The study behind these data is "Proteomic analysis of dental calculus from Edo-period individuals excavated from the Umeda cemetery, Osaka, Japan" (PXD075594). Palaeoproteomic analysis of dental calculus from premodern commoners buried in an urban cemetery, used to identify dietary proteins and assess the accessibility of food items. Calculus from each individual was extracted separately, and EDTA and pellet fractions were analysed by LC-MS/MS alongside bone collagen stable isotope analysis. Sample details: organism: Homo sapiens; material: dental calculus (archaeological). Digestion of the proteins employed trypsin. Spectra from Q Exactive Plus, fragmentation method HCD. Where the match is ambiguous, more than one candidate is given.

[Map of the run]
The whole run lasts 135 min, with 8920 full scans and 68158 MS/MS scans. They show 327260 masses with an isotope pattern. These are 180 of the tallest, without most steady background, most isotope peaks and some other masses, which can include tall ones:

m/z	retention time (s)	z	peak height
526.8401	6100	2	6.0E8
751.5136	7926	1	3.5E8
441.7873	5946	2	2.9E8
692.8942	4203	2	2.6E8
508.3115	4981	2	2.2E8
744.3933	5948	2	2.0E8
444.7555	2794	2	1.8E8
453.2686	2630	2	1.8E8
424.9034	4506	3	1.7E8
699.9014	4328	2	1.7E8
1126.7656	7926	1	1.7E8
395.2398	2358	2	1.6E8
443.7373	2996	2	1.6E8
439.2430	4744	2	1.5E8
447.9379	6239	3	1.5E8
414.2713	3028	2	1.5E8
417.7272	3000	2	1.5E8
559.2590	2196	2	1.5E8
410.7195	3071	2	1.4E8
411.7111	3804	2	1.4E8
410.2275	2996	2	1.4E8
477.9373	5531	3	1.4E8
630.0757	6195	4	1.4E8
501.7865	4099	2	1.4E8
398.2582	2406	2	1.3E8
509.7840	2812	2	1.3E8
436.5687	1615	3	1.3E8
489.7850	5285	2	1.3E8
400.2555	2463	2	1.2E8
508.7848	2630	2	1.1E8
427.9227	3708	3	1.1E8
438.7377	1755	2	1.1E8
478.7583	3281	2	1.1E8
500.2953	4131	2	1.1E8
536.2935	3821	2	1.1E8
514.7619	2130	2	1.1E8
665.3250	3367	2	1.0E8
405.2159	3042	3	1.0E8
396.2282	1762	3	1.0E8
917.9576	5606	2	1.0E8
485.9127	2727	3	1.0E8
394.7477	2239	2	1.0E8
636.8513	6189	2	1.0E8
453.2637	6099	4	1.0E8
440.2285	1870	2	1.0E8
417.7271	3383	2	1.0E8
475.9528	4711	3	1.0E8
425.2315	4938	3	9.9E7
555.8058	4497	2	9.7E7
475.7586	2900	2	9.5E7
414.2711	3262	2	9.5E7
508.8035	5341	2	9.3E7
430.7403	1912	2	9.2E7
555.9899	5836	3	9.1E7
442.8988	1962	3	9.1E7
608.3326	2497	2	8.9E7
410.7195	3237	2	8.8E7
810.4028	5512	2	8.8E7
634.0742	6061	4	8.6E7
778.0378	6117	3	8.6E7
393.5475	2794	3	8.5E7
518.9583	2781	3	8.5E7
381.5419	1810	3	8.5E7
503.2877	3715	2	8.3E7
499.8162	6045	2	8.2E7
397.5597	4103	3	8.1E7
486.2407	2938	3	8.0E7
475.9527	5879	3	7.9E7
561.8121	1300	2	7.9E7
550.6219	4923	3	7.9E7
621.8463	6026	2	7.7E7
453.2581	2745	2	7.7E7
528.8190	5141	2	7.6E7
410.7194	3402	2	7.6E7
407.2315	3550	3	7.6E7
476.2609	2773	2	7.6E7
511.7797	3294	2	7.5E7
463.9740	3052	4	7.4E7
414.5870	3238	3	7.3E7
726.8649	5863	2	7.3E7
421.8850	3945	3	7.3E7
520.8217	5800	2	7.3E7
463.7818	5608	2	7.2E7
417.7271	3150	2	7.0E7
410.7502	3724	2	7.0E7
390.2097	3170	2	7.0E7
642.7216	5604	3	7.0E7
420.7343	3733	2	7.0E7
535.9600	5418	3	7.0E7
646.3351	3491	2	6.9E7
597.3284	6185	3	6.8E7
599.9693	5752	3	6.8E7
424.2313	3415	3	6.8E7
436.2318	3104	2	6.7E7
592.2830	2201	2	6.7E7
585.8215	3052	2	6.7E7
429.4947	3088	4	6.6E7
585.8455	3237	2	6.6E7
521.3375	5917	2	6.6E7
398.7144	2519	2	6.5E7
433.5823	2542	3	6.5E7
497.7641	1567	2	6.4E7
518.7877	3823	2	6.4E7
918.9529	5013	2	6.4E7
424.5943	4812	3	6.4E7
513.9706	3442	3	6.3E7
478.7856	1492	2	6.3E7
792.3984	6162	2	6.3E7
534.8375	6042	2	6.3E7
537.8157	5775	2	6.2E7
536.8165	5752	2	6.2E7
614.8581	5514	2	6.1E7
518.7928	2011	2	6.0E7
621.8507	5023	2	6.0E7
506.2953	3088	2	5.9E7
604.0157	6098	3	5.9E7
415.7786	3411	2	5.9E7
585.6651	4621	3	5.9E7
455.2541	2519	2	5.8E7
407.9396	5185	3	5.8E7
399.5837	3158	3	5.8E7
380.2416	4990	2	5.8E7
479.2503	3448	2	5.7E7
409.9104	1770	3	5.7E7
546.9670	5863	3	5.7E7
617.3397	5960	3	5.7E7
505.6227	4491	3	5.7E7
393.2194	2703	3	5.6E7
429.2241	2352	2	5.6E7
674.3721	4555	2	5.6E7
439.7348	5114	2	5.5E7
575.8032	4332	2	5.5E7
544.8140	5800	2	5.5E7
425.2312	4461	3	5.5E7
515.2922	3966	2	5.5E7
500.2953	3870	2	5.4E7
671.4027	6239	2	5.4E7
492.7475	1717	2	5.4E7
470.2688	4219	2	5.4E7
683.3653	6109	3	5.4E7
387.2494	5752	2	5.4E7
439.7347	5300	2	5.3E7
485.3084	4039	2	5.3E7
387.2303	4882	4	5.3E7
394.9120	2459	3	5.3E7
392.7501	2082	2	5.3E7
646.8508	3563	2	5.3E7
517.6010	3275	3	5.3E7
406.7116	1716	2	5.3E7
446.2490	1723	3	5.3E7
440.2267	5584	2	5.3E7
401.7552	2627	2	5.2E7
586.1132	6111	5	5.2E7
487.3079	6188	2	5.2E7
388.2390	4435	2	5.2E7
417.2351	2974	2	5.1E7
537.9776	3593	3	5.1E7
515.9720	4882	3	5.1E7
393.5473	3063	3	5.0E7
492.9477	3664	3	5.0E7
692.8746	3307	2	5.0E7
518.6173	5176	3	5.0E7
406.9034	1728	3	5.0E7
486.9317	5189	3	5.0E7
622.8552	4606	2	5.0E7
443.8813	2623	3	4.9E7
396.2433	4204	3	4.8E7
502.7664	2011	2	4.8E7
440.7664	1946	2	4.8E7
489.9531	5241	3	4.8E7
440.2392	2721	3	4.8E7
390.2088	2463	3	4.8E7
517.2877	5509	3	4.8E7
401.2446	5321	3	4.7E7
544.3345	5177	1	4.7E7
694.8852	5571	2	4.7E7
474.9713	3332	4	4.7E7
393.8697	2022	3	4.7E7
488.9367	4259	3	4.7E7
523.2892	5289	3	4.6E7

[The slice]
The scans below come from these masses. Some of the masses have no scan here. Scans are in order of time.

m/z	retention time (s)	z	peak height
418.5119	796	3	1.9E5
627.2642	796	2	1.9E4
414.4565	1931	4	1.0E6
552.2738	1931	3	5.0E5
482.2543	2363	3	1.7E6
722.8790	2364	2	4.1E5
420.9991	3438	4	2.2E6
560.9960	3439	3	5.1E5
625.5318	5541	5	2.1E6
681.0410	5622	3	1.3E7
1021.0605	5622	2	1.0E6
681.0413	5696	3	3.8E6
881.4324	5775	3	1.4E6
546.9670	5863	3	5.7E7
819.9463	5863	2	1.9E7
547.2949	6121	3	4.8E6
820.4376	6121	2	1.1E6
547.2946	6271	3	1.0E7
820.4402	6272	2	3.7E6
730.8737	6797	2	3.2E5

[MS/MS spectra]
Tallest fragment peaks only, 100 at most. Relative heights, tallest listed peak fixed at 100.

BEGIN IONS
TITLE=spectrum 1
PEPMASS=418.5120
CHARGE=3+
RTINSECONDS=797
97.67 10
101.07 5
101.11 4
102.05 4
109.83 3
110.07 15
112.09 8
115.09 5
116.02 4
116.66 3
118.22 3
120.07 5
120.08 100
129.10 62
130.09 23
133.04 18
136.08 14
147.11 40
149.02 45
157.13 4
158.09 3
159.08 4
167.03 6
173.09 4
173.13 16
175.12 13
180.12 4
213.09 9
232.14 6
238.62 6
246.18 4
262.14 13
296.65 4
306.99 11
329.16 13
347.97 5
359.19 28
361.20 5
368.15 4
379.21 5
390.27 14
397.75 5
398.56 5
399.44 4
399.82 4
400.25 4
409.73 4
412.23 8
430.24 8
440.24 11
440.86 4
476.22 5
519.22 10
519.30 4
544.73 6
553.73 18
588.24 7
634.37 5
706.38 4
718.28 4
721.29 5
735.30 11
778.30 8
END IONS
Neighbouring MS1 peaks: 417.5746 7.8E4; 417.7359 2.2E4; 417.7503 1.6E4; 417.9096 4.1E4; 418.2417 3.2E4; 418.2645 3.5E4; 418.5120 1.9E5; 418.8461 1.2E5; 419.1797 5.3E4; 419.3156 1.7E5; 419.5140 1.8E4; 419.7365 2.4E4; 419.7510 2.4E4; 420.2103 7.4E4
Explained peaks: 101.11 is immonium K, 112.09 is immonium R-NH3, 120.08 is immonium F, 129.10 is y1-H2O, 130.09 is y1-NH3, 133.04 is immonium C(cam), 147.11 is y1, 213.09 is int PD, 238.62 is b4 2+, 262.14 is y2, 329.16 is int GRN(deam), 359.19 is y3, 361.20 is b3, 368.15 is b7 2+, 476.22 is b4, 519.22 is y4, 544.73 is y10-H2O 2+, 553.73 is y10 2+, 718.28 is b7-NH3, 721.29 is y6, 735.30 is b7, 778.30 is y7
Sequence: FGRN(deam)GSDC(cam)PDK [very strong, 98%]

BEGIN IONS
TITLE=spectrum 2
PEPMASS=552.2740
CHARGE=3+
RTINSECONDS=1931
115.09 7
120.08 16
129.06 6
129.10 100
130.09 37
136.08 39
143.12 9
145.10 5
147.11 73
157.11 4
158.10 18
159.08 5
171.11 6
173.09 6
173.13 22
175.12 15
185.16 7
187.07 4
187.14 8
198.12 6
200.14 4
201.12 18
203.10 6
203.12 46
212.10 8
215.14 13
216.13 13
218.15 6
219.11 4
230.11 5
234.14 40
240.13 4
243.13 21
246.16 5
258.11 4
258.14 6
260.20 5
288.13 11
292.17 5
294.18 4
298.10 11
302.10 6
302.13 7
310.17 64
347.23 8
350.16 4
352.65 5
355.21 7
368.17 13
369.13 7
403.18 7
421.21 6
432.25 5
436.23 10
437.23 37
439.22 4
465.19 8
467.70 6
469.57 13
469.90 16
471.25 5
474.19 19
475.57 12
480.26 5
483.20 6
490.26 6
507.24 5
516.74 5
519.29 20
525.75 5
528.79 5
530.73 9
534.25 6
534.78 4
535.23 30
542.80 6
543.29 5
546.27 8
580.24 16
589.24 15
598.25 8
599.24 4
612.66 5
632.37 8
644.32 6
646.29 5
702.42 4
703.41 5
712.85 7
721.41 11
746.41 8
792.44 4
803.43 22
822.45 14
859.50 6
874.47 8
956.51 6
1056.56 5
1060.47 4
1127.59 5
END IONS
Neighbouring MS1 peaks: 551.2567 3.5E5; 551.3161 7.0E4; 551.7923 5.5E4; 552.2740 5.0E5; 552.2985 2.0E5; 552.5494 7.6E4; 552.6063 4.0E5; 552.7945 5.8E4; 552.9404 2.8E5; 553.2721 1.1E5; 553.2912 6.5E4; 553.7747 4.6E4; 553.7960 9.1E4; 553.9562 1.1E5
Explained peaks: 129.10 is y1-H2O, 130.09 is y1-NH3, 147.11 is y1, 203.12 is a2, 216.13 is y2-H2O, 234.14 is y2, 347.23 is y3, 350.16 is b3-H2O, 368.17 is b3, 369.13 is int HC(cam)A, 467.70 is b8 2+, 471.25 is y9-H2O 2+, 475.57 is y13 3+, 480.26 is y9 2+, 528.79 is y10 2+, 546.27 is precursor-H2O 3+, 589.24 is b11-H2O 2+, 598.25 is b11 2+, 599.24 is b5, 644.32 is y12 2+, 703.41 is y7-H2O, 712.85 is y13 2+, 721.41 is y7, 822.45 is y8, 1056.56 is y10, 1127.59 is y11
Sequence: MVHC(cam)APHTSSSIISK [very strong, 99%]

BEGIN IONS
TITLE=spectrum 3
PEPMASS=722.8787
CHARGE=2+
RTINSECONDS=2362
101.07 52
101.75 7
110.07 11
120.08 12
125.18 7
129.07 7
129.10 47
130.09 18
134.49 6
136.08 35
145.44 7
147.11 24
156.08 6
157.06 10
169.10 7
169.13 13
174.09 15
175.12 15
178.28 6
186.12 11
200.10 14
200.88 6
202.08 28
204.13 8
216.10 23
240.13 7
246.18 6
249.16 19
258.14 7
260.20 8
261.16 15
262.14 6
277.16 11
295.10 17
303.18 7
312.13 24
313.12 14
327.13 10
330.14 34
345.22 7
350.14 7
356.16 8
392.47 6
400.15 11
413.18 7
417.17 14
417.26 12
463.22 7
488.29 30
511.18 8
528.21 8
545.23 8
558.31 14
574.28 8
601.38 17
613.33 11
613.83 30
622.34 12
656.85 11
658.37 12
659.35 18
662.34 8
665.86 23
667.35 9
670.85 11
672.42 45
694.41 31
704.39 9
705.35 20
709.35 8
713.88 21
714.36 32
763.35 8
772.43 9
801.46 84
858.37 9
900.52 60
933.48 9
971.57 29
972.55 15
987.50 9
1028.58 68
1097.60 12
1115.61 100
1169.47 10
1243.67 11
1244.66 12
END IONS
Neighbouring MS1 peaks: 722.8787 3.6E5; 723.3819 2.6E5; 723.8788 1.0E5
Explained peaks: 101.07 is immonium Q, 129.07 is int GA, 129.10 is y1-H2O, 130.09 is y1-NH3, 147.11 is y1, 174.09 is a2, 186.12 is y2-H2O, 202.08 is b2, 204.13 is y2, 216.10 is int SQ, 261.16 is y3, 312.13 is b3-H2O, 313.12 is b3-NH3, 330.14 is b3, 400.15 is b4-NH3, 417.17 is b4, 417.26 is y4, 488.29 is y5, 528.21 is b6-NH3, 545.23 is b6, 558.31 is y12 2+, 601.38 is y6, 613.33 is y13-H2O 2+, 613.83 is y13-NH3 2+, 622.34 is y13 2+, 656.85 is y14-H2O 2+, 665.86 is y14 2+, 672.42 is y7, 713.88 is precursor-H2O 2+, 714.36 is precursor-NH3 2+, 801.46 is y8, 900.52 is y9, 971.57 is y10, 1028.58 is y11, 1097.60 is y12-H2O, 1115.61 is y12, 1243.67 is y13
Sequence: NSQSGAVEALARGGK [very strong, 99%]

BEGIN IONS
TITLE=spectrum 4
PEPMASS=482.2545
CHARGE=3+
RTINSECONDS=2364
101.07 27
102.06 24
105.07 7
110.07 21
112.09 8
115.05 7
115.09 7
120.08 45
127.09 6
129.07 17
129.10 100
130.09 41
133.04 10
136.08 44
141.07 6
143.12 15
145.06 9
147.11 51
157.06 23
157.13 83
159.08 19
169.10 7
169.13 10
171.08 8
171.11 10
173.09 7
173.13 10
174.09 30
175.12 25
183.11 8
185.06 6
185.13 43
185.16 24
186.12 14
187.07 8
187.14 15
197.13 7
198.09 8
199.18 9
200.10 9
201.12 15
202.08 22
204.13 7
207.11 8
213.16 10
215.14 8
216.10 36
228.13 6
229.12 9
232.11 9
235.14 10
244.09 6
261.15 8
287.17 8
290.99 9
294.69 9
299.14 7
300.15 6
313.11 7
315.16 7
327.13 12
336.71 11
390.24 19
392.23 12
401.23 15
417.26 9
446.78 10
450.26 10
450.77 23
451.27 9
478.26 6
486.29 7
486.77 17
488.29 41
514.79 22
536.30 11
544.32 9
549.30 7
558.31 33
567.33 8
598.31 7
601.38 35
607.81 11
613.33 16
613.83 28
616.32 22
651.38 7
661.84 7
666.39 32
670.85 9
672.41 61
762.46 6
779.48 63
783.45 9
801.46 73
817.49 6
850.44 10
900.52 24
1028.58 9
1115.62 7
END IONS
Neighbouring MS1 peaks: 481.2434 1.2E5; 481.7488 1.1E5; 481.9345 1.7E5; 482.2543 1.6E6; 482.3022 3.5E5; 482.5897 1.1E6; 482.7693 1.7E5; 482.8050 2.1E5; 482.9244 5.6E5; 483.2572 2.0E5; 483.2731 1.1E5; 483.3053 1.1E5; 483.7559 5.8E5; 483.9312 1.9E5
Same neutral mass as scan 3, in a different charge state and at about the same time. Recurring here: that scan's y5, y6, y7, y8, y9, y11, y12 and y12 2+.
Explained peaks: 101.07 is immonium Q, 102.06 is immonium E, 112.09 is immonium R-NH3, 129.10 is y1-H2O, 130.09 is y1-NH3, 147.11 is y1, 174.09 is a2, 185.06 is b2-NH3, 186.12 is y2-H2O, 198.09 is int SGA-H2O, 202.08 is b2, 204.13 is y2, 216.10 is int SGA, 228.13 is int GAV, 261.15 is y3, 300.15 is int AVE, 313.11 is b3-NH3, 315.16 is int SGAV, 336.71 is y7 2+, 392.23 is y8-H2O 2+, 401.23 is y8 2+, 417.26 is y4, 450.77 is y9 2+, 486.29 is y10 2+, 488.29 is y5, 514.79 is y11 2+, 549.30 is y12-H2O 2+, 558.31 is y12 2+, 601.38 is y6, 613.33 is y13-H2O 2+, 613.83 is y13-NH3 2+, 672.41 is y7, 783.45 is y8-H2O, 801.46 is y8, 900.52 is y9, 1028.58 is y11, 1115.62 is y12
Sequence: NSQSGAVEALARGGK [very strong, 99%]

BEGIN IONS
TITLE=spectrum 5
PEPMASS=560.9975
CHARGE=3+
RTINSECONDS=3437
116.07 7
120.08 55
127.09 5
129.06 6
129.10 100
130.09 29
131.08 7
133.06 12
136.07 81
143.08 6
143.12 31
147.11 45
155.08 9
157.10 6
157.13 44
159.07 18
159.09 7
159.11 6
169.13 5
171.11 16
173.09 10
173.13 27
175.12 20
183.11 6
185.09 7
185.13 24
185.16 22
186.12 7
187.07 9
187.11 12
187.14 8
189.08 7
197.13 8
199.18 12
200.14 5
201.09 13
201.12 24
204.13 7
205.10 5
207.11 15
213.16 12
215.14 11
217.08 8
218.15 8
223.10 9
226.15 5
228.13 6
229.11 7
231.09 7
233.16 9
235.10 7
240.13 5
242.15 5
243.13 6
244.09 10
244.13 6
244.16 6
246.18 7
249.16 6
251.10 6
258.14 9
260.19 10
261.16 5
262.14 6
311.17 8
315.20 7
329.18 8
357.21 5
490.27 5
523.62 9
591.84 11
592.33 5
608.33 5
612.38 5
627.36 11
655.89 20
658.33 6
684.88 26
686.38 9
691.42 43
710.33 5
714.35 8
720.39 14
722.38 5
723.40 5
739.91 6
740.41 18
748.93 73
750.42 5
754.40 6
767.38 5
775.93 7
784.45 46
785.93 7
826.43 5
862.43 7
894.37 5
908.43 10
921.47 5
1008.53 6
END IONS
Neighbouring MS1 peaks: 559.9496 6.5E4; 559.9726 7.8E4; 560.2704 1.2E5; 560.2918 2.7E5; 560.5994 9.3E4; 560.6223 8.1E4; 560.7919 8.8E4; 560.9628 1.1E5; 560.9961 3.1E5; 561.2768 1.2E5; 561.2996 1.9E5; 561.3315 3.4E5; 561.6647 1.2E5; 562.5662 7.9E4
Explained peaks: 129.10 is y1-H2O, 130.09 is y1-NH3, 147.11 is y1, 157.13 is a2, 185.13 is b2, 200.14 is y2-H2O, 201.12 is y2-NH3, 218.15 is y2, 240.13 is int ASV-H2O, 244.13 is int SVG, 258.14 is int ASV, 315.20 is y3, 357.21 is y6 2+, 612.38 is y11 2+, 655.89 is y12 2+, 691.42 is y13 2+, 739.91 is y14-H2O 2+, 740.41 is y14-NH3 2+, 748.93 is y14 2+, 775.93 is y15-NH3 2+, 784.45 is y15 2+
Sequence: LAN(deam)ASVGRVVIERPAK [very strong, 99%]

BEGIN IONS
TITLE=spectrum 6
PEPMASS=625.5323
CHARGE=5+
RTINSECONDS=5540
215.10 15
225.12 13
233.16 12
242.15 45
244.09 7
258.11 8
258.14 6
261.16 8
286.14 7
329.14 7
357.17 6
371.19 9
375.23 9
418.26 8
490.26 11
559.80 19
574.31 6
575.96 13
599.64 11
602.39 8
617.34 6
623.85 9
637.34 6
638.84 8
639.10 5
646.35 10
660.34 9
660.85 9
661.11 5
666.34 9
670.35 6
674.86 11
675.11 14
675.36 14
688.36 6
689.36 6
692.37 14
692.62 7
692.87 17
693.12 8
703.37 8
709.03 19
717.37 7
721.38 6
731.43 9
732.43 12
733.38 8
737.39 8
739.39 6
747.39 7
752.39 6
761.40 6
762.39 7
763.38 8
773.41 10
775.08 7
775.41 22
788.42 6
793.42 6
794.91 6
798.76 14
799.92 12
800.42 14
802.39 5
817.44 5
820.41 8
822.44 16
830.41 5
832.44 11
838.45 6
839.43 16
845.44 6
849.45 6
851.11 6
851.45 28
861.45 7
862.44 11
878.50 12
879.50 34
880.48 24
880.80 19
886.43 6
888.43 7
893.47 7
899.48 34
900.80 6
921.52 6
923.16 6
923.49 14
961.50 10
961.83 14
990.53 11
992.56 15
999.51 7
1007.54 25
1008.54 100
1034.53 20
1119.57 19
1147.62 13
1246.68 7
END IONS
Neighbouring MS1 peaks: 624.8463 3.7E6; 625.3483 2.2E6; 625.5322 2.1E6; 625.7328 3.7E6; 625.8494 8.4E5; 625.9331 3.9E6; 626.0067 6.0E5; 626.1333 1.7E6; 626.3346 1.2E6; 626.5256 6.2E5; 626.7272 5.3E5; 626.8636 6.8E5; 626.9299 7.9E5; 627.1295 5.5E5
Explained peaks: 242.15 is b3, 244.09 is int DAG, 258.14 is y2-H2O, 286.14 is int AVD, 357.17 is b4, 375.23 is y3, 490.26 is y4, 574.31 is y10 2+, 623.85 is y11 2+, 666.34 is y18 3+, 692.37 is y12 2+, 692.87 is y12 2+ iso1, 747.39 is y13-H2O 2+, 763.38 is y7-H2O, 775.08 is y21 3+, 798.76 is y22 3+, 799.92 is y14 2+, 800.42 is y14 2+ iso1, 822.44 is y23 3+, 849.45 is y15 2+, 851.45 is y24 3+, 862.44 is b19-NH3 2+, 880.48 is y25 3+, 899.48 is y26 3+, 923.16 is y27 3+, 923.49 is y27 3+ iso1, 961.50 is y28 3+, 990.53 is y18-NH3 2+, 1034.53 is y9, 1147.62 is y10, 1246.68 is y11
Sequence: AAVDAGSSAAARVGELVSQHVIPRPHGDVEK [very strong, 99%]

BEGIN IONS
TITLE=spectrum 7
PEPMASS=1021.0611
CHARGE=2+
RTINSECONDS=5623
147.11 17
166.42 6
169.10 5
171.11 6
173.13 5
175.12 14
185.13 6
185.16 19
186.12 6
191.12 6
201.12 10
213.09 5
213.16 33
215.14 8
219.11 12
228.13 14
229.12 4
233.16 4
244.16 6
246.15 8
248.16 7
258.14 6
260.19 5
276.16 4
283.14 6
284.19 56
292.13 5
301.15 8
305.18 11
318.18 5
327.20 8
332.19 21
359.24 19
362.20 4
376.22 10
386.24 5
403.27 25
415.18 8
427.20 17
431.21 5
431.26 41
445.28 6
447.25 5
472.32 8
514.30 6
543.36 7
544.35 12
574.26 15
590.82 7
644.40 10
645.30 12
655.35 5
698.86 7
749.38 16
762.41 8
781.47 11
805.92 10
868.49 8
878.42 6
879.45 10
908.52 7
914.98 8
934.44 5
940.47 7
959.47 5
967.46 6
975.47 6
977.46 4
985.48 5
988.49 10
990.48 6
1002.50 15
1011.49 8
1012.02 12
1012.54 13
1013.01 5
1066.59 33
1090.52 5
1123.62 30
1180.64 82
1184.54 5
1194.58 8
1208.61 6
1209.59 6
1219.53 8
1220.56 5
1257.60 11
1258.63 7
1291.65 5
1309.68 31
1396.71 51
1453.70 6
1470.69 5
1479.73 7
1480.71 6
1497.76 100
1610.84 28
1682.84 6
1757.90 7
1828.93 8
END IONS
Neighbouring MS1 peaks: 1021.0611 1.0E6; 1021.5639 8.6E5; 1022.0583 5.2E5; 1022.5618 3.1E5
Explained peaks: 175.12 is y1, 185.13 is int IA, 185.16 is a2, 191.12 is int AF-CO, 213.16 is b2, 215.14 is int IT, 219.11 is int AF, 246.15 is y2, 284.19 is b3, 332.19 is int IAF, 359.24 is y3, 362.20 is int FIT, 403.27 is a4, 431.21 is int ITSE, 431.26 is b4, 445.28 is int IAFI, 472.32 is y4, 543.36 is y5, 544.35 is b5, 590.82 is y12 2+, 644.40 is y6, 655.35 is y13 2+, 698.86 is y14 2+, 749.38 is y15 2+, 781.47 is y7, 805.92 is y16 2+, 868.49 is y8, 879.45 is y17 2+, 914.98 is y18 2+, 1012.54 is precursor-NH3 2+, 1066.59 is y10, 1123.62 is y11, 1180.64 is y12, 1309.68 is y13, 1396.71 is y14, 1497.76 is y15, 1610.84 is y16, 1757.90 is y17, 1828.93 is y18
Sequence: VIAFITSEGGPTSHTAILAR [very strong, 99%]

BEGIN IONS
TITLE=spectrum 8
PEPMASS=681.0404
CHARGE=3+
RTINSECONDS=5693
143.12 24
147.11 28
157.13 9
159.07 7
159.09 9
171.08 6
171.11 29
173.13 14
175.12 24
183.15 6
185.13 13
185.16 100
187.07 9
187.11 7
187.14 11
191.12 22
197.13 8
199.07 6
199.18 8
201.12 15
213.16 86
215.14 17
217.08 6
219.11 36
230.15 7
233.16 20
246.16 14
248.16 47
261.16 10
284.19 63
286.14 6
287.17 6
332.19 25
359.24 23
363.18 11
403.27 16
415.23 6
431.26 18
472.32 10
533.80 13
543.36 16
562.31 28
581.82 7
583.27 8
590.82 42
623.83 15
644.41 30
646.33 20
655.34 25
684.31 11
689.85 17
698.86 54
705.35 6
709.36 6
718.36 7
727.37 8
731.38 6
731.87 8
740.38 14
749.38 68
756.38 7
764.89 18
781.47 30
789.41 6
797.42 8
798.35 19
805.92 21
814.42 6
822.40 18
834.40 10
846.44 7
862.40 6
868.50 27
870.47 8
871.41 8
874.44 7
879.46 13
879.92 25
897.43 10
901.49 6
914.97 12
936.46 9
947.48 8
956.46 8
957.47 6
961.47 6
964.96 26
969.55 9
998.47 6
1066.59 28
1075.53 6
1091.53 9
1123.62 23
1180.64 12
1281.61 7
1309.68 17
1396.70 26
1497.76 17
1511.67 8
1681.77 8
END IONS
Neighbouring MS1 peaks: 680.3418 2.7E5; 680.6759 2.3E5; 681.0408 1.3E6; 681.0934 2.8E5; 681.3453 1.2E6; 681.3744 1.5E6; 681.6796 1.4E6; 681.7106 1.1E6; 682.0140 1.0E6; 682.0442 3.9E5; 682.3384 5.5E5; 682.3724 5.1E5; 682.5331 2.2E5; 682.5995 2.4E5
Same neutral mass as scan 7, at another charge. Shared peaks include that scan's y13 2+, y14, y14 2+, y15, y15 2+, y16 2+, y17 2+ and y18 2+.
Explained peaks: 157.13 is int IA-CO, 159.07 is int EG-CO, 175.12 is y1, 185.13 is int IA, 185.16 is a2, 187.07 is int EG, 187.14 is int IT-CO, 191.12 is int AF-CO, 197.13 is int IT-H2O, 199.07 is int SE-H2O, 213.16 is b2, 215.14 is int IT, 217.08 is int SE, 219.11 is int AF, 233.16 is int FI-CO, 246.16 is y2, 261.16 is int FI, 284.19 is b3, 286.14 is int PTS, 332.19 is int IAF, 359.24 is y3, 403.27 is a4, 431.26 is b4, 472.32 is y4, 533.80 is y10 2+, 543.36 is y5, 562.31 is y11 2+, 581.82 is y12-H2O 2+, 590.82 is y12 2+, 644.41 is y6, 646.33 is y13-H2O 2+, 655.34 is y13 2+, 689.85 is y14-H2O 2+, 698.86 is y14 2+, 740.38 is y15-H2O 2+, 749.38 is y15 2+, 781.47 is y7, 805.92 is y16 2+, 868.50 is y8, 879.46 is y17 2+, 914.97 is y18 2+, 969.55 is y9, 1066.59 is y10, 1123.62 is y11, 1180.64 is y12, 1309.68 is y13, 1396.70 is y14, 1497.76 is y15
Sequence: VIAFITSEGGPTSHTAILAR [very strong, 99%]

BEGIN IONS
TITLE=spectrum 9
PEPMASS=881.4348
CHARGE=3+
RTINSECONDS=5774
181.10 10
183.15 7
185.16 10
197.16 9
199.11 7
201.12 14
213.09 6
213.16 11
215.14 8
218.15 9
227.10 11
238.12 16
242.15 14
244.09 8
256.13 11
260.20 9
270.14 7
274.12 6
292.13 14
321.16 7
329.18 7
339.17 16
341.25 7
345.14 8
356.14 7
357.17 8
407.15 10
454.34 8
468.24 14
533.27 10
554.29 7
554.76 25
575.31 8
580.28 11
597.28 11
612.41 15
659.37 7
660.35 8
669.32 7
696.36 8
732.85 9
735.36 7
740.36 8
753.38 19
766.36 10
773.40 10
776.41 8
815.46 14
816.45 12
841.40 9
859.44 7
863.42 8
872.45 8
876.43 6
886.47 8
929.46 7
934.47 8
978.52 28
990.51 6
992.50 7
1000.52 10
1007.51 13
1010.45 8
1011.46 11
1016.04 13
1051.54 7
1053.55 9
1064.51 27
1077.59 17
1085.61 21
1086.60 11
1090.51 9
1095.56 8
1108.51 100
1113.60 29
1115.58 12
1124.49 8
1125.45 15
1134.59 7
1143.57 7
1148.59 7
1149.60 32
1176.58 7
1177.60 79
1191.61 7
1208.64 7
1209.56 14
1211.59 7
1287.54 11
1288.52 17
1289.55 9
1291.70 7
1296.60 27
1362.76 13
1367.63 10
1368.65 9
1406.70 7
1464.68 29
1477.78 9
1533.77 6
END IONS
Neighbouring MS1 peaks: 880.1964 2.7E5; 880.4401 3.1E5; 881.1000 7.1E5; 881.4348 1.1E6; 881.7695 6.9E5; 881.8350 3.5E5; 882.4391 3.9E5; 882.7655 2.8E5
Explained peaks: 201.12 is y2-NH3, 218.15 is y2, 238.12 is int PAS-H2O, 256.13 is int PAS, 274.12 is b2-H2O, 292.13 is b2, 356.14 is int PEE, 357.17 is int QDI, 407.15 is b3, 468.24 is y4, 554.76 is y10 2+, 597.28 is y5, 696.36 is y6, 732.85 is y14 2+, 735.36 is y7-H2O, 753.38 is y7, 1000.52 is b9-CH4SO, 1011.46 is y9, 1064.51 is b9, 1090.51 is y10-H2O, 1108.51 is y10, 1113.60 is b10-CH4SO, 1177.60 is b10, 1209.56 is y11, 1296.60 is y12, 1367.63 is y13, 1464.68 is y14, 1533.77 is b14
Sequence: YQDIARM(ox)LGLPASTPEEGVESYAK selected as M+1 [very strong, 99%]

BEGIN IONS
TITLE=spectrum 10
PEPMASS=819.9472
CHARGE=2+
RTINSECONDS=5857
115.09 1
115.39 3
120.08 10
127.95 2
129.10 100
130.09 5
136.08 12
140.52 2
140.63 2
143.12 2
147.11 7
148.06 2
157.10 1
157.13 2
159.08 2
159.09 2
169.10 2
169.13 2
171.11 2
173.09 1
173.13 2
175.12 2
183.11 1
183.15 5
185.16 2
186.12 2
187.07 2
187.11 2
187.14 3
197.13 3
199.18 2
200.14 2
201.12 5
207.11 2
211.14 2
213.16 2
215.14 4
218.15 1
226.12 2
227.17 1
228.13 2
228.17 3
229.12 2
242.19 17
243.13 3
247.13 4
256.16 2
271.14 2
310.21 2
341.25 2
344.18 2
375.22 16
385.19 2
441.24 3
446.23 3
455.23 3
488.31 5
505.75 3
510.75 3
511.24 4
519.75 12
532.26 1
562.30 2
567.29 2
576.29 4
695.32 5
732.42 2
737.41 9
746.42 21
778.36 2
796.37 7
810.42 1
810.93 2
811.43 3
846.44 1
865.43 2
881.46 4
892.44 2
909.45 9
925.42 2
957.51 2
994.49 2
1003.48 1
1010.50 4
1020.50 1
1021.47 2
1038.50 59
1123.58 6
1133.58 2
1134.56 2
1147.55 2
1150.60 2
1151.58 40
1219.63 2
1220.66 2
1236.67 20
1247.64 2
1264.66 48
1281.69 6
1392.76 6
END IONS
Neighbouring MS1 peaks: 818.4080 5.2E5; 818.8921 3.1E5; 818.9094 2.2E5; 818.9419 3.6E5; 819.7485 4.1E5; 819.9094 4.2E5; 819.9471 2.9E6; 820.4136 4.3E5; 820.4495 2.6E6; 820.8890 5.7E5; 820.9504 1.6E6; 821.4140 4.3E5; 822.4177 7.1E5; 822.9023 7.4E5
Explained peaks: 120.08 is immonium F, 136.08 is immonium Y, 148.06 is y1, 187.14 is int TI-CO, 197.13 is int TI-H2O, 199.18 is int IL-CO, 215.14 is int TI, 227.17 is int IL, 228.17 is int KV, 229.12 is y2-H2O, 242.19 is int LK, 243.13 is int IE, 247.13 is y2, 341.25 is int LKV, 375.22 is y3, 385.19 is b3, 446.23 is b7-H2O 2+, 455.23 is b7 2+, 488.31 is y4, 510.75 is b8-H2O 2+, 511.24 is b8-NH3 2+, 519.75 is b8 2+, 532.26 is b4, 567.29 is b9-H2O 2+, 576.29 is b9 2+, 695.32 is b5, 737.41 is b12-H2O 2+, 746.42 is b12 2+, 778.36 is b6-H2O, 796.37 is b6, 811.43 is precursor-NH3 2+, 881.46 is a7, 909.45 is b7, 1010.50 is a8, 1021.47 is b8-NH3, 1038.50 is b8, 1123.58 is a9, 1133.58 is b9-H2O, 1134.56 is b9-NH3, 1151.58 is b9, 1236.67 is a10, 1247.64 is b10-NH3, 1264.66 is b10, 1392.76 is b11
Sequence: NNRFYTIEILKVE [very strong, 99%]

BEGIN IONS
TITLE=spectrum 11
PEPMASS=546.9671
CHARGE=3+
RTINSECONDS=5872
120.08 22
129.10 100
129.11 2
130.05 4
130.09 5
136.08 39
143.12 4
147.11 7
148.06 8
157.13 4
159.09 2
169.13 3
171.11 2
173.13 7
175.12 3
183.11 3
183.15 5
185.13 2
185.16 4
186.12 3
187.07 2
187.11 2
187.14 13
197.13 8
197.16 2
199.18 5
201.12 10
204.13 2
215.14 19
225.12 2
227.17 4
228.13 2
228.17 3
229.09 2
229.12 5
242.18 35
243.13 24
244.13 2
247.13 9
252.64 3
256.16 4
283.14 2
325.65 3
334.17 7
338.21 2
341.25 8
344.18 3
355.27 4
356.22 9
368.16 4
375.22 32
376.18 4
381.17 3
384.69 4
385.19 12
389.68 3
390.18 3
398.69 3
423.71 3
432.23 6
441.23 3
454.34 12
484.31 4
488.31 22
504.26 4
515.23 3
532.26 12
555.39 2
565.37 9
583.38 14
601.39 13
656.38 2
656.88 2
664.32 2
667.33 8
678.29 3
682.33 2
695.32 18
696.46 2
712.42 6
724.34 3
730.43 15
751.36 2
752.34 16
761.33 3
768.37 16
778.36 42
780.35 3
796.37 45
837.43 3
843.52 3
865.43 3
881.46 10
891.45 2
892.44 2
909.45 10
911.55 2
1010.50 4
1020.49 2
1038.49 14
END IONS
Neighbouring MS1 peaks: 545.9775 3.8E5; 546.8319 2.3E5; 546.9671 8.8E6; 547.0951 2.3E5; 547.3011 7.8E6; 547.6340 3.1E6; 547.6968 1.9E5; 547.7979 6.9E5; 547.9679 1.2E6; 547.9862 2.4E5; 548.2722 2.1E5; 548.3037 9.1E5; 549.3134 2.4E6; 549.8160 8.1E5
The same neutral mass as scan 10, in a different charge state and at about the same time. Recurring here: scan 10's b5, b6, b7, b8, y1, y2, y3 and y4.
Explained peaks: 120.08 is immonium F, 130.05 is y1-H2O, 136.08 is immonium Y, 148.06 is y1, 187.14 is int TI-CO, 197.13 is int TI-H2O, 199.18 is int IL-CO, 215.14 is int TI, 225.12 is int IE-H2O, 227.17 is int IL, 228.17 is int KV, 229.09 is b2, 229.12 is y2-H2O, 242.18 is int LK, 243.13 is int IE, 247.13 is y2, 338.21 is int IEI-H2O, 341.25 is int LKV, 344.18 is int TIE, 355.27 is int ILK, 356.22 is int IEI, 368.16 is b3-NH3, 375.22 is y3, 385.19 is b3, 389.68 is b6-H2O 2+, 390.18 is b6-NH3 2+, 398.69 is b6 2+, 454.34 is int ILKV, 484.31 is int EILK, 488.31 is y4, 515.23 is b4-NH3, 532.26 is b4, 583.38 is y5-H2O, 601.39 is y5, 667.33 is a5, 678.29 is b5-NH3, 695.32 is b5, 712.42 is y6-H2O, 730.43 is y6, 768.37 is a6, 778.36 is b6-H2O, 796.37 is b6, 843.52 is y7, 881.46 is a7, 891.45 is b7-H2O, 909.45 is b7, 1010.50 is a8, 1020.49 is b8-H2O, 1038.49 is b8
Sequence: NNRFYTIEILKVE [very strong, 99%]

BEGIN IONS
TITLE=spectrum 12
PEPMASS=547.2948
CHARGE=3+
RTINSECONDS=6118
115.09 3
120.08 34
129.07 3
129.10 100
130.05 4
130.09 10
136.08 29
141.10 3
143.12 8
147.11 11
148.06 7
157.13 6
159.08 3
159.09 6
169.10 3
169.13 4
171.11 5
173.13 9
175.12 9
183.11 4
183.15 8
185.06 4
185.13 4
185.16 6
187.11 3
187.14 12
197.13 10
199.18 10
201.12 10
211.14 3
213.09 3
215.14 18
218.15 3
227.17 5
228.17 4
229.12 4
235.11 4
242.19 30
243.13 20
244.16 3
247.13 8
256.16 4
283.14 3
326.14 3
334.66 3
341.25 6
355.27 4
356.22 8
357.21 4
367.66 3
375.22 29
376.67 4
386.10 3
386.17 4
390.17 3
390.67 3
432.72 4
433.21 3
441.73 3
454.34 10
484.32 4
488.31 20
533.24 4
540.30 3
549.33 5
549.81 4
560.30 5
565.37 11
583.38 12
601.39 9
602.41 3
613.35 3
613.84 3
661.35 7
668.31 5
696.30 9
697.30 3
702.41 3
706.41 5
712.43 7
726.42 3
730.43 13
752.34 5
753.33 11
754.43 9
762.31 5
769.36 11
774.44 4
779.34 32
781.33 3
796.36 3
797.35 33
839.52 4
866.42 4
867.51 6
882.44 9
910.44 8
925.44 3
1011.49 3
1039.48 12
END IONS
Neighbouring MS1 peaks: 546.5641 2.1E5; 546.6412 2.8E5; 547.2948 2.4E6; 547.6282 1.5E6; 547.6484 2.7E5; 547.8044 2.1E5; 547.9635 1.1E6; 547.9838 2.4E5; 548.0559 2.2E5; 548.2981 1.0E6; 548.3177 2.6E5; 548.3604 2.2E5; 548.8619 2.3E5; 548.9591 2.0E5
Relative to scan 10, this peptide measures about 0.98 Da heavier. Recurring here: scan 10's y1, y2, y3 and y4. Moved by the same mass: scan 10's b3 to 386.17, b4 to 533.24, b5 to 696.30, b6 to 797.35, b7 to 910.44.
Explained peaks: 120.08 is immonium F, 130.05 is y1-H2O, 136.08 is immonium Y, 148.06 is y1, 229.12 is y2-H2O, 247.13 is y2, 341.25 is int LKV, 355.27 is int ILK, 356.22 is int IEI, 357.21 is y3-H2O, 375.22 is y3, 386.17 is b3, 390.17 is b6-H2O 2+, 390.67 is b6-NH3 2+, 454.34 is int ILKV, 488.31 is y4, 533.24 is b4, 583.38 is y5-H2O, 601.39 is y5, 668.31 is a5, 696.30 is b5, 712.43 is y6-H2O, 730.43 is y6, 769.36 is a6, 779.34 is b6-H2O, 797.35 is b6, 882.44 is a7, 910.44 is b7, 1011.49 is a8, 1039.48 is b8
Sequence: N(deam)NRFYTIEILKVE [strong, 85%]; alternatively NN(deam)RFYTIEILKVE [very weak, 15%]
Too few site-determining ions to place the modification firmly.

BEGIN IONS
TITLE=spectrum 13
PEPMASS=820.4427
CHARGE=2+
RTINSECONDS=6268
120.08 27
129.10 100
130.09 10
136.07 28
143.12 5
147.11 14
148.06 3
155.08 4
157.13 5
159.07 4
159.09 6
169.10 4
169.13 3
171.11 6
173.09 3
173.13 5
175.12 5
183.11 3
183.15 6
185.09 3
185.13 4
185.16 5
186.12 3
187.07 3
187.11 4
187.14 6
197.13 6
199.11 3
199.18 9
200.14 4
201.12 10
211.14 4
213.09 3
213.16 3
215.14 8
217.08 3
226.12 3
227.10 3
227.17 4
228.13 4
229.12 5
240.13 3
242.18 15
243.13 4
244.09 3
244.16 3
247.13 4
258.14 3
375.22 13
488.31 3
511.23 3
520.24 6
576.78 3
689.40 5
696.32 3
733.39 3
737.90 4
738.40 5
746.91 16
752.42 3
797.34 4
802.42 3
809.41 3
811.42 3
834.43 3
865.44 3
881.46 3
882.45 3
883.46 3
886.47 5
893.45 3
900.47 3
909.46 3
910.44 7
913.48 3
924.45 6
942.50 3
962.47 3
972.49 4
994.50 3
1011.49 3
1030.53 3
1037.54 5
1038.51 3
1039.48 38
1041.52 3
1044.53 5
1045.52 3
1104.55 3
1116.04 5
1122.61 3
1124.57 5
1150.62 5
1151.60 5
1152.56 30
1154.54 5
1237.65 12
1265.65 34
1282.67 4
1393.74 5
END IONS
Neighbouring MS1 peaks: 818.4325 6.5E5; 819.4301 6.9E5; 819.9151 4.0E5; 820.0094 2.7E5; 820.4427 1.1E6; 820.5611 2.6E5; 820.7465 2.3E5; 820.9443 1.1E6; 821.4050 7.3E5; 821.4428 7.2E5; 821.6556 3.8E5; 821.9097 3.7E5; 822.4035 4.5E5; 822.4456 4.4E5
Same neutral mass as scan 12, in a different charge state, but 3 min later. The peaks in common include that scan's b7, b8, y1, y2, y3 and y4.
Explained peaks: 120.08 is immonium F, 136.07 is immonium Y, 148.06 is y1, 229.12 is y2-H2O, 247.13 is y2, 375.22 is y3, 488.31 is y4, 511.23 is b8-H2O 2+, 520.24 is b8 2+, 576.78 is b9 2+, 737.90 is b12-H2O 2+, 738.40 is b12-NH3 2+, 746.91 is b12 2+, 811.42 is precursor-H2O 2+, 882.45 is a7, 910.44 is b7, 1011.49 is a8, 1039.48 is b8, 1124.57 is a9, 1152.56 is b9, 1237.65 is y10-NH3, 1265.65 is b10, 1393.74 is b11
Sequence: N(deam)NRFYTIEILKVE [moderate, 75%]; alternatively NN(deam)RFYTIEILKVE [very weak, 15%]
Too few site-determining ions to place the modification firmly.

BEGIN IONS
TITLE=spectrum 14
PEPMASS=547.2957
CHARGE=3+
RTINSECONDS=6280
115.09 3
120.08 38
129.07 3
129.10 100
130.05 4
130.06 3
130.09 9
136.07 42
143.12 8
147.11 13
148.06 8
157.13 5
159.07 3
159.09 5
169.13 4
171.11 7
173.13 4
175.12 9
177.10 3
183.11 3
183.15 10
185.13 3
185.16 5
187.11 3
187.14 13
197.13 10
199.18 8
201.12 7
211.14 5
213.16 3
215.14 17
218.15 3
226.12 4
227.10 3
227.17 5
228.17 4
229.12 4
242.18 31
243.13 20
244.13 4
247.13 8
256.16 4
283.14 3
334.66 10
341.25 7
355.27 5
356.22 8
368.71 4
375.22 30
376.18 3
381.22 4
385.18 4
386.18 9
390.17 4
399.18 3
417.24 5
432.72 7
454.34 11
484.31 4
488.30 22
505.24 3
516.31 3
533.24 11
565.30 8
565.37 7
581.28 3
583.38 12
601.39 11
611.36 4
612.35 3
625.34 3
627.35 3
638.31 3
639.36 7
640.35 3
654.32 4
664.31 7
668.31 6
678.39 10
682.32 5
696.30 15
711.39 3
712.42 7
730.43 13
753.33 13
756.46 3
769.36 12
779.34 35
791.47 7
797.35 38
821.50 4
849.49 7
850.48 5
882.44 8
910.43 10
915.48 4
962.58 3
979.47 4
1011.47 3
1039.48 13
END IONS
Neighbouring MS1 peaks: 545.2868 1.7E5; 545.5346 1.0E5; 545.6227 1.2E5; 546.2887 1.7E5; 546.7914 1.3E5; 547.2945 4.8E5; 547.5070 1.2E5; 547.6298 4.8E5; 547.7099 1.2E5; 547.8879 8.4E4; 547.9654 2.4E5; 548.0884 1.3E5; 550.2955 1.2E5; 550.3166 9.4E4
The same precursor as scan 12, but 3 min later. Recurring here: scan 12's b7, b8, y1, y2, y3, y4, y5 and y6.
Explained peaks: 120.08 is immonium F, 130.05 is y1-H2O, 136.07 is immonium Y, 148.06 is y1, 229.12 is y2-H2O, 247.13 is y2, 341.25 is int LKV, 355.27 is int ILK, 356.22 is int IEI, 375.22 is y3, 386.18 is b3, 390.17 is b6-H2O 2+, 399.18 is b6 2+, 454.34 is int ILKV, 484.31 is int EILK, 488.30 is y4, 505.24 is a4, 533.24 is b4, 581.28 is int NRFY, 583.38 is y5-H2O, 601.39 is y5, 668.31 is a5, 696.30 is b5, 712.42 is y6-H2O, 730.43 is y6, 769.36 is a6, 779.34 is b6-H2O, 797.35 is b6, 882.44 is a7, 910.43 is b7, 1039.48 is b8
Sequence: N(deam)NRFYTIEILKVE [moderate, 80%]; alternatively NN(deam)RFYTIEILKVE [very weak, 20%]
Too few site-determining ions to place the modification firmly.

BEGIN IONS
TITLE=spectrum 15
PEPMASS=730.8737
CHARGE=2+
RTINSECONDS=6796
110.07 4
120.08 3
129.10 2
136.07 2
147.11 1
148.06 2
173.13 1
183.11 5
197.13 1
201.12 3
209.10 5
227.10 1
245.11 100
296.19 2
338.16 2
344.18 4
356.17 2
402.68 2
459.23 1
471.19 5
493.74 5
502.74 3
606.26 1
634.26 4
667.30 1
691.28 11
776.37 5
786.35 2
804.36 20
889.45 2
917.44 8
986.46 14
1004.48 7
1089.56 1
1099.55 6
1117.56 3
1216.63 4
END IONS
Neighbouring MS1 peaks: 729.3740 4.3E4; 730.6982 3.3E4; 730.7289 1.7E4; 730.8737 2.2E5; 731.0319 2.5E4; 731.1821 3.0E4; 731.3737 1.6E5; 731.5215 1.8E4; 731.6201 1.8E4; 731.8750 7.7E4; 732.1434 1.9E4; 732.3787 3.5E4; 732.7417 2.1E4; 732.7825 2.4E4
Explained peaks: 110.07 is immonium H, 120.08 is immonium F, 136.07 is immonium Y, 148.06 is y1, 173.13 is int IS-CO, 183.11 is int IS-H2O, 197.13 is int VP, 201.12 is int IS, 209.10 is b2, 227.10 is y2-H2O, 245.11 is y2, 338.16 is b3-H2O, 344.18 is y3, 356.17 is b3, 402.68 is b7 2+, 459.23 is b8 2+, 471.19 is b4, 493.74 is b9-H2O 2+, 502.74 is b9 2+, 606.26 is a5, 634.26 is b5, 691.28 is b6, 776.37 is a7, 786.35 is b7-H2O, 804.36 is b7, 889.45 is a8, 917.44 is b8, 986.46 is b9-H2O, 1004.48 is b9, 1089.56 is a10, 1099.55 is b10-H2O, 1117.56 is b10, 1216.63 is b11
Sequence: HAFDYGLISIVPE [very strong, 99%]

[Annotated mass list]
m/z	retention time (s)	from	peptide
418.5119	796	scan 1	FGRN(deam)GSDC(cam)PDK
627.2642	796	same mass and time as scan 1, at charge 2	FGRN(deam)GSDC(cam)PDK
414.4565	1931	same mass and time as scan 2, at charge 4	MVHC(cam)APHTSSSIISK
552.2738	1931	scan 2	MVHC(cam)APHTSSSIISK
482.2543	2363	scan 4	NSQSGAVEALARGGK
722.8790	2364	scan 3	NSQSGAVEALARGGK
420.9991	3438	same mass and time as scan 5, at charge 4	LAN(deam)ASVGRVVIERPAK
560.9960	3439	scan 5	LAN(deam)ASVGRVVIERPAK
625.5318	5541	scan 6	AAVDAGSSAAARVGELVSQHVIPRPHGDVEK
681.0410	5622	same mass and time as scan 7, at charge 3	VIAFITSEGGPTSHTAILAR
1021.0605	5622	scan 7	VIAFITSEGGPTSHTAILAR
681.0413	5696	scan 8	VIAFITSEGGPTSHTAILAR
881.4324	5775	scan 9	YQDIARM(ox)LGLPASTPEEGVESYAK selected as M+1
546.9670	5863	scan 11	NNRFYTIEILKVE
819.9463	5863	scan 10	NNRFYTIEILKVE
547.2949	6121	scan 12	N(deam)NRFYTIEILKVE (site uncertain)
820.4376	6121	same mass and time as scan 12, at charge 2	N(deam)NRFYTIEILKVE (site uncertain)
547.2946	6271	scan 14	N(deam)NRFYTIEILKVE (site uncertain)
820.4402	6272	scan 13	N(deam)NRFYTIEILKVE (site uncertain)
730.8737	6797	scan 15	HAFDYGLISIVPE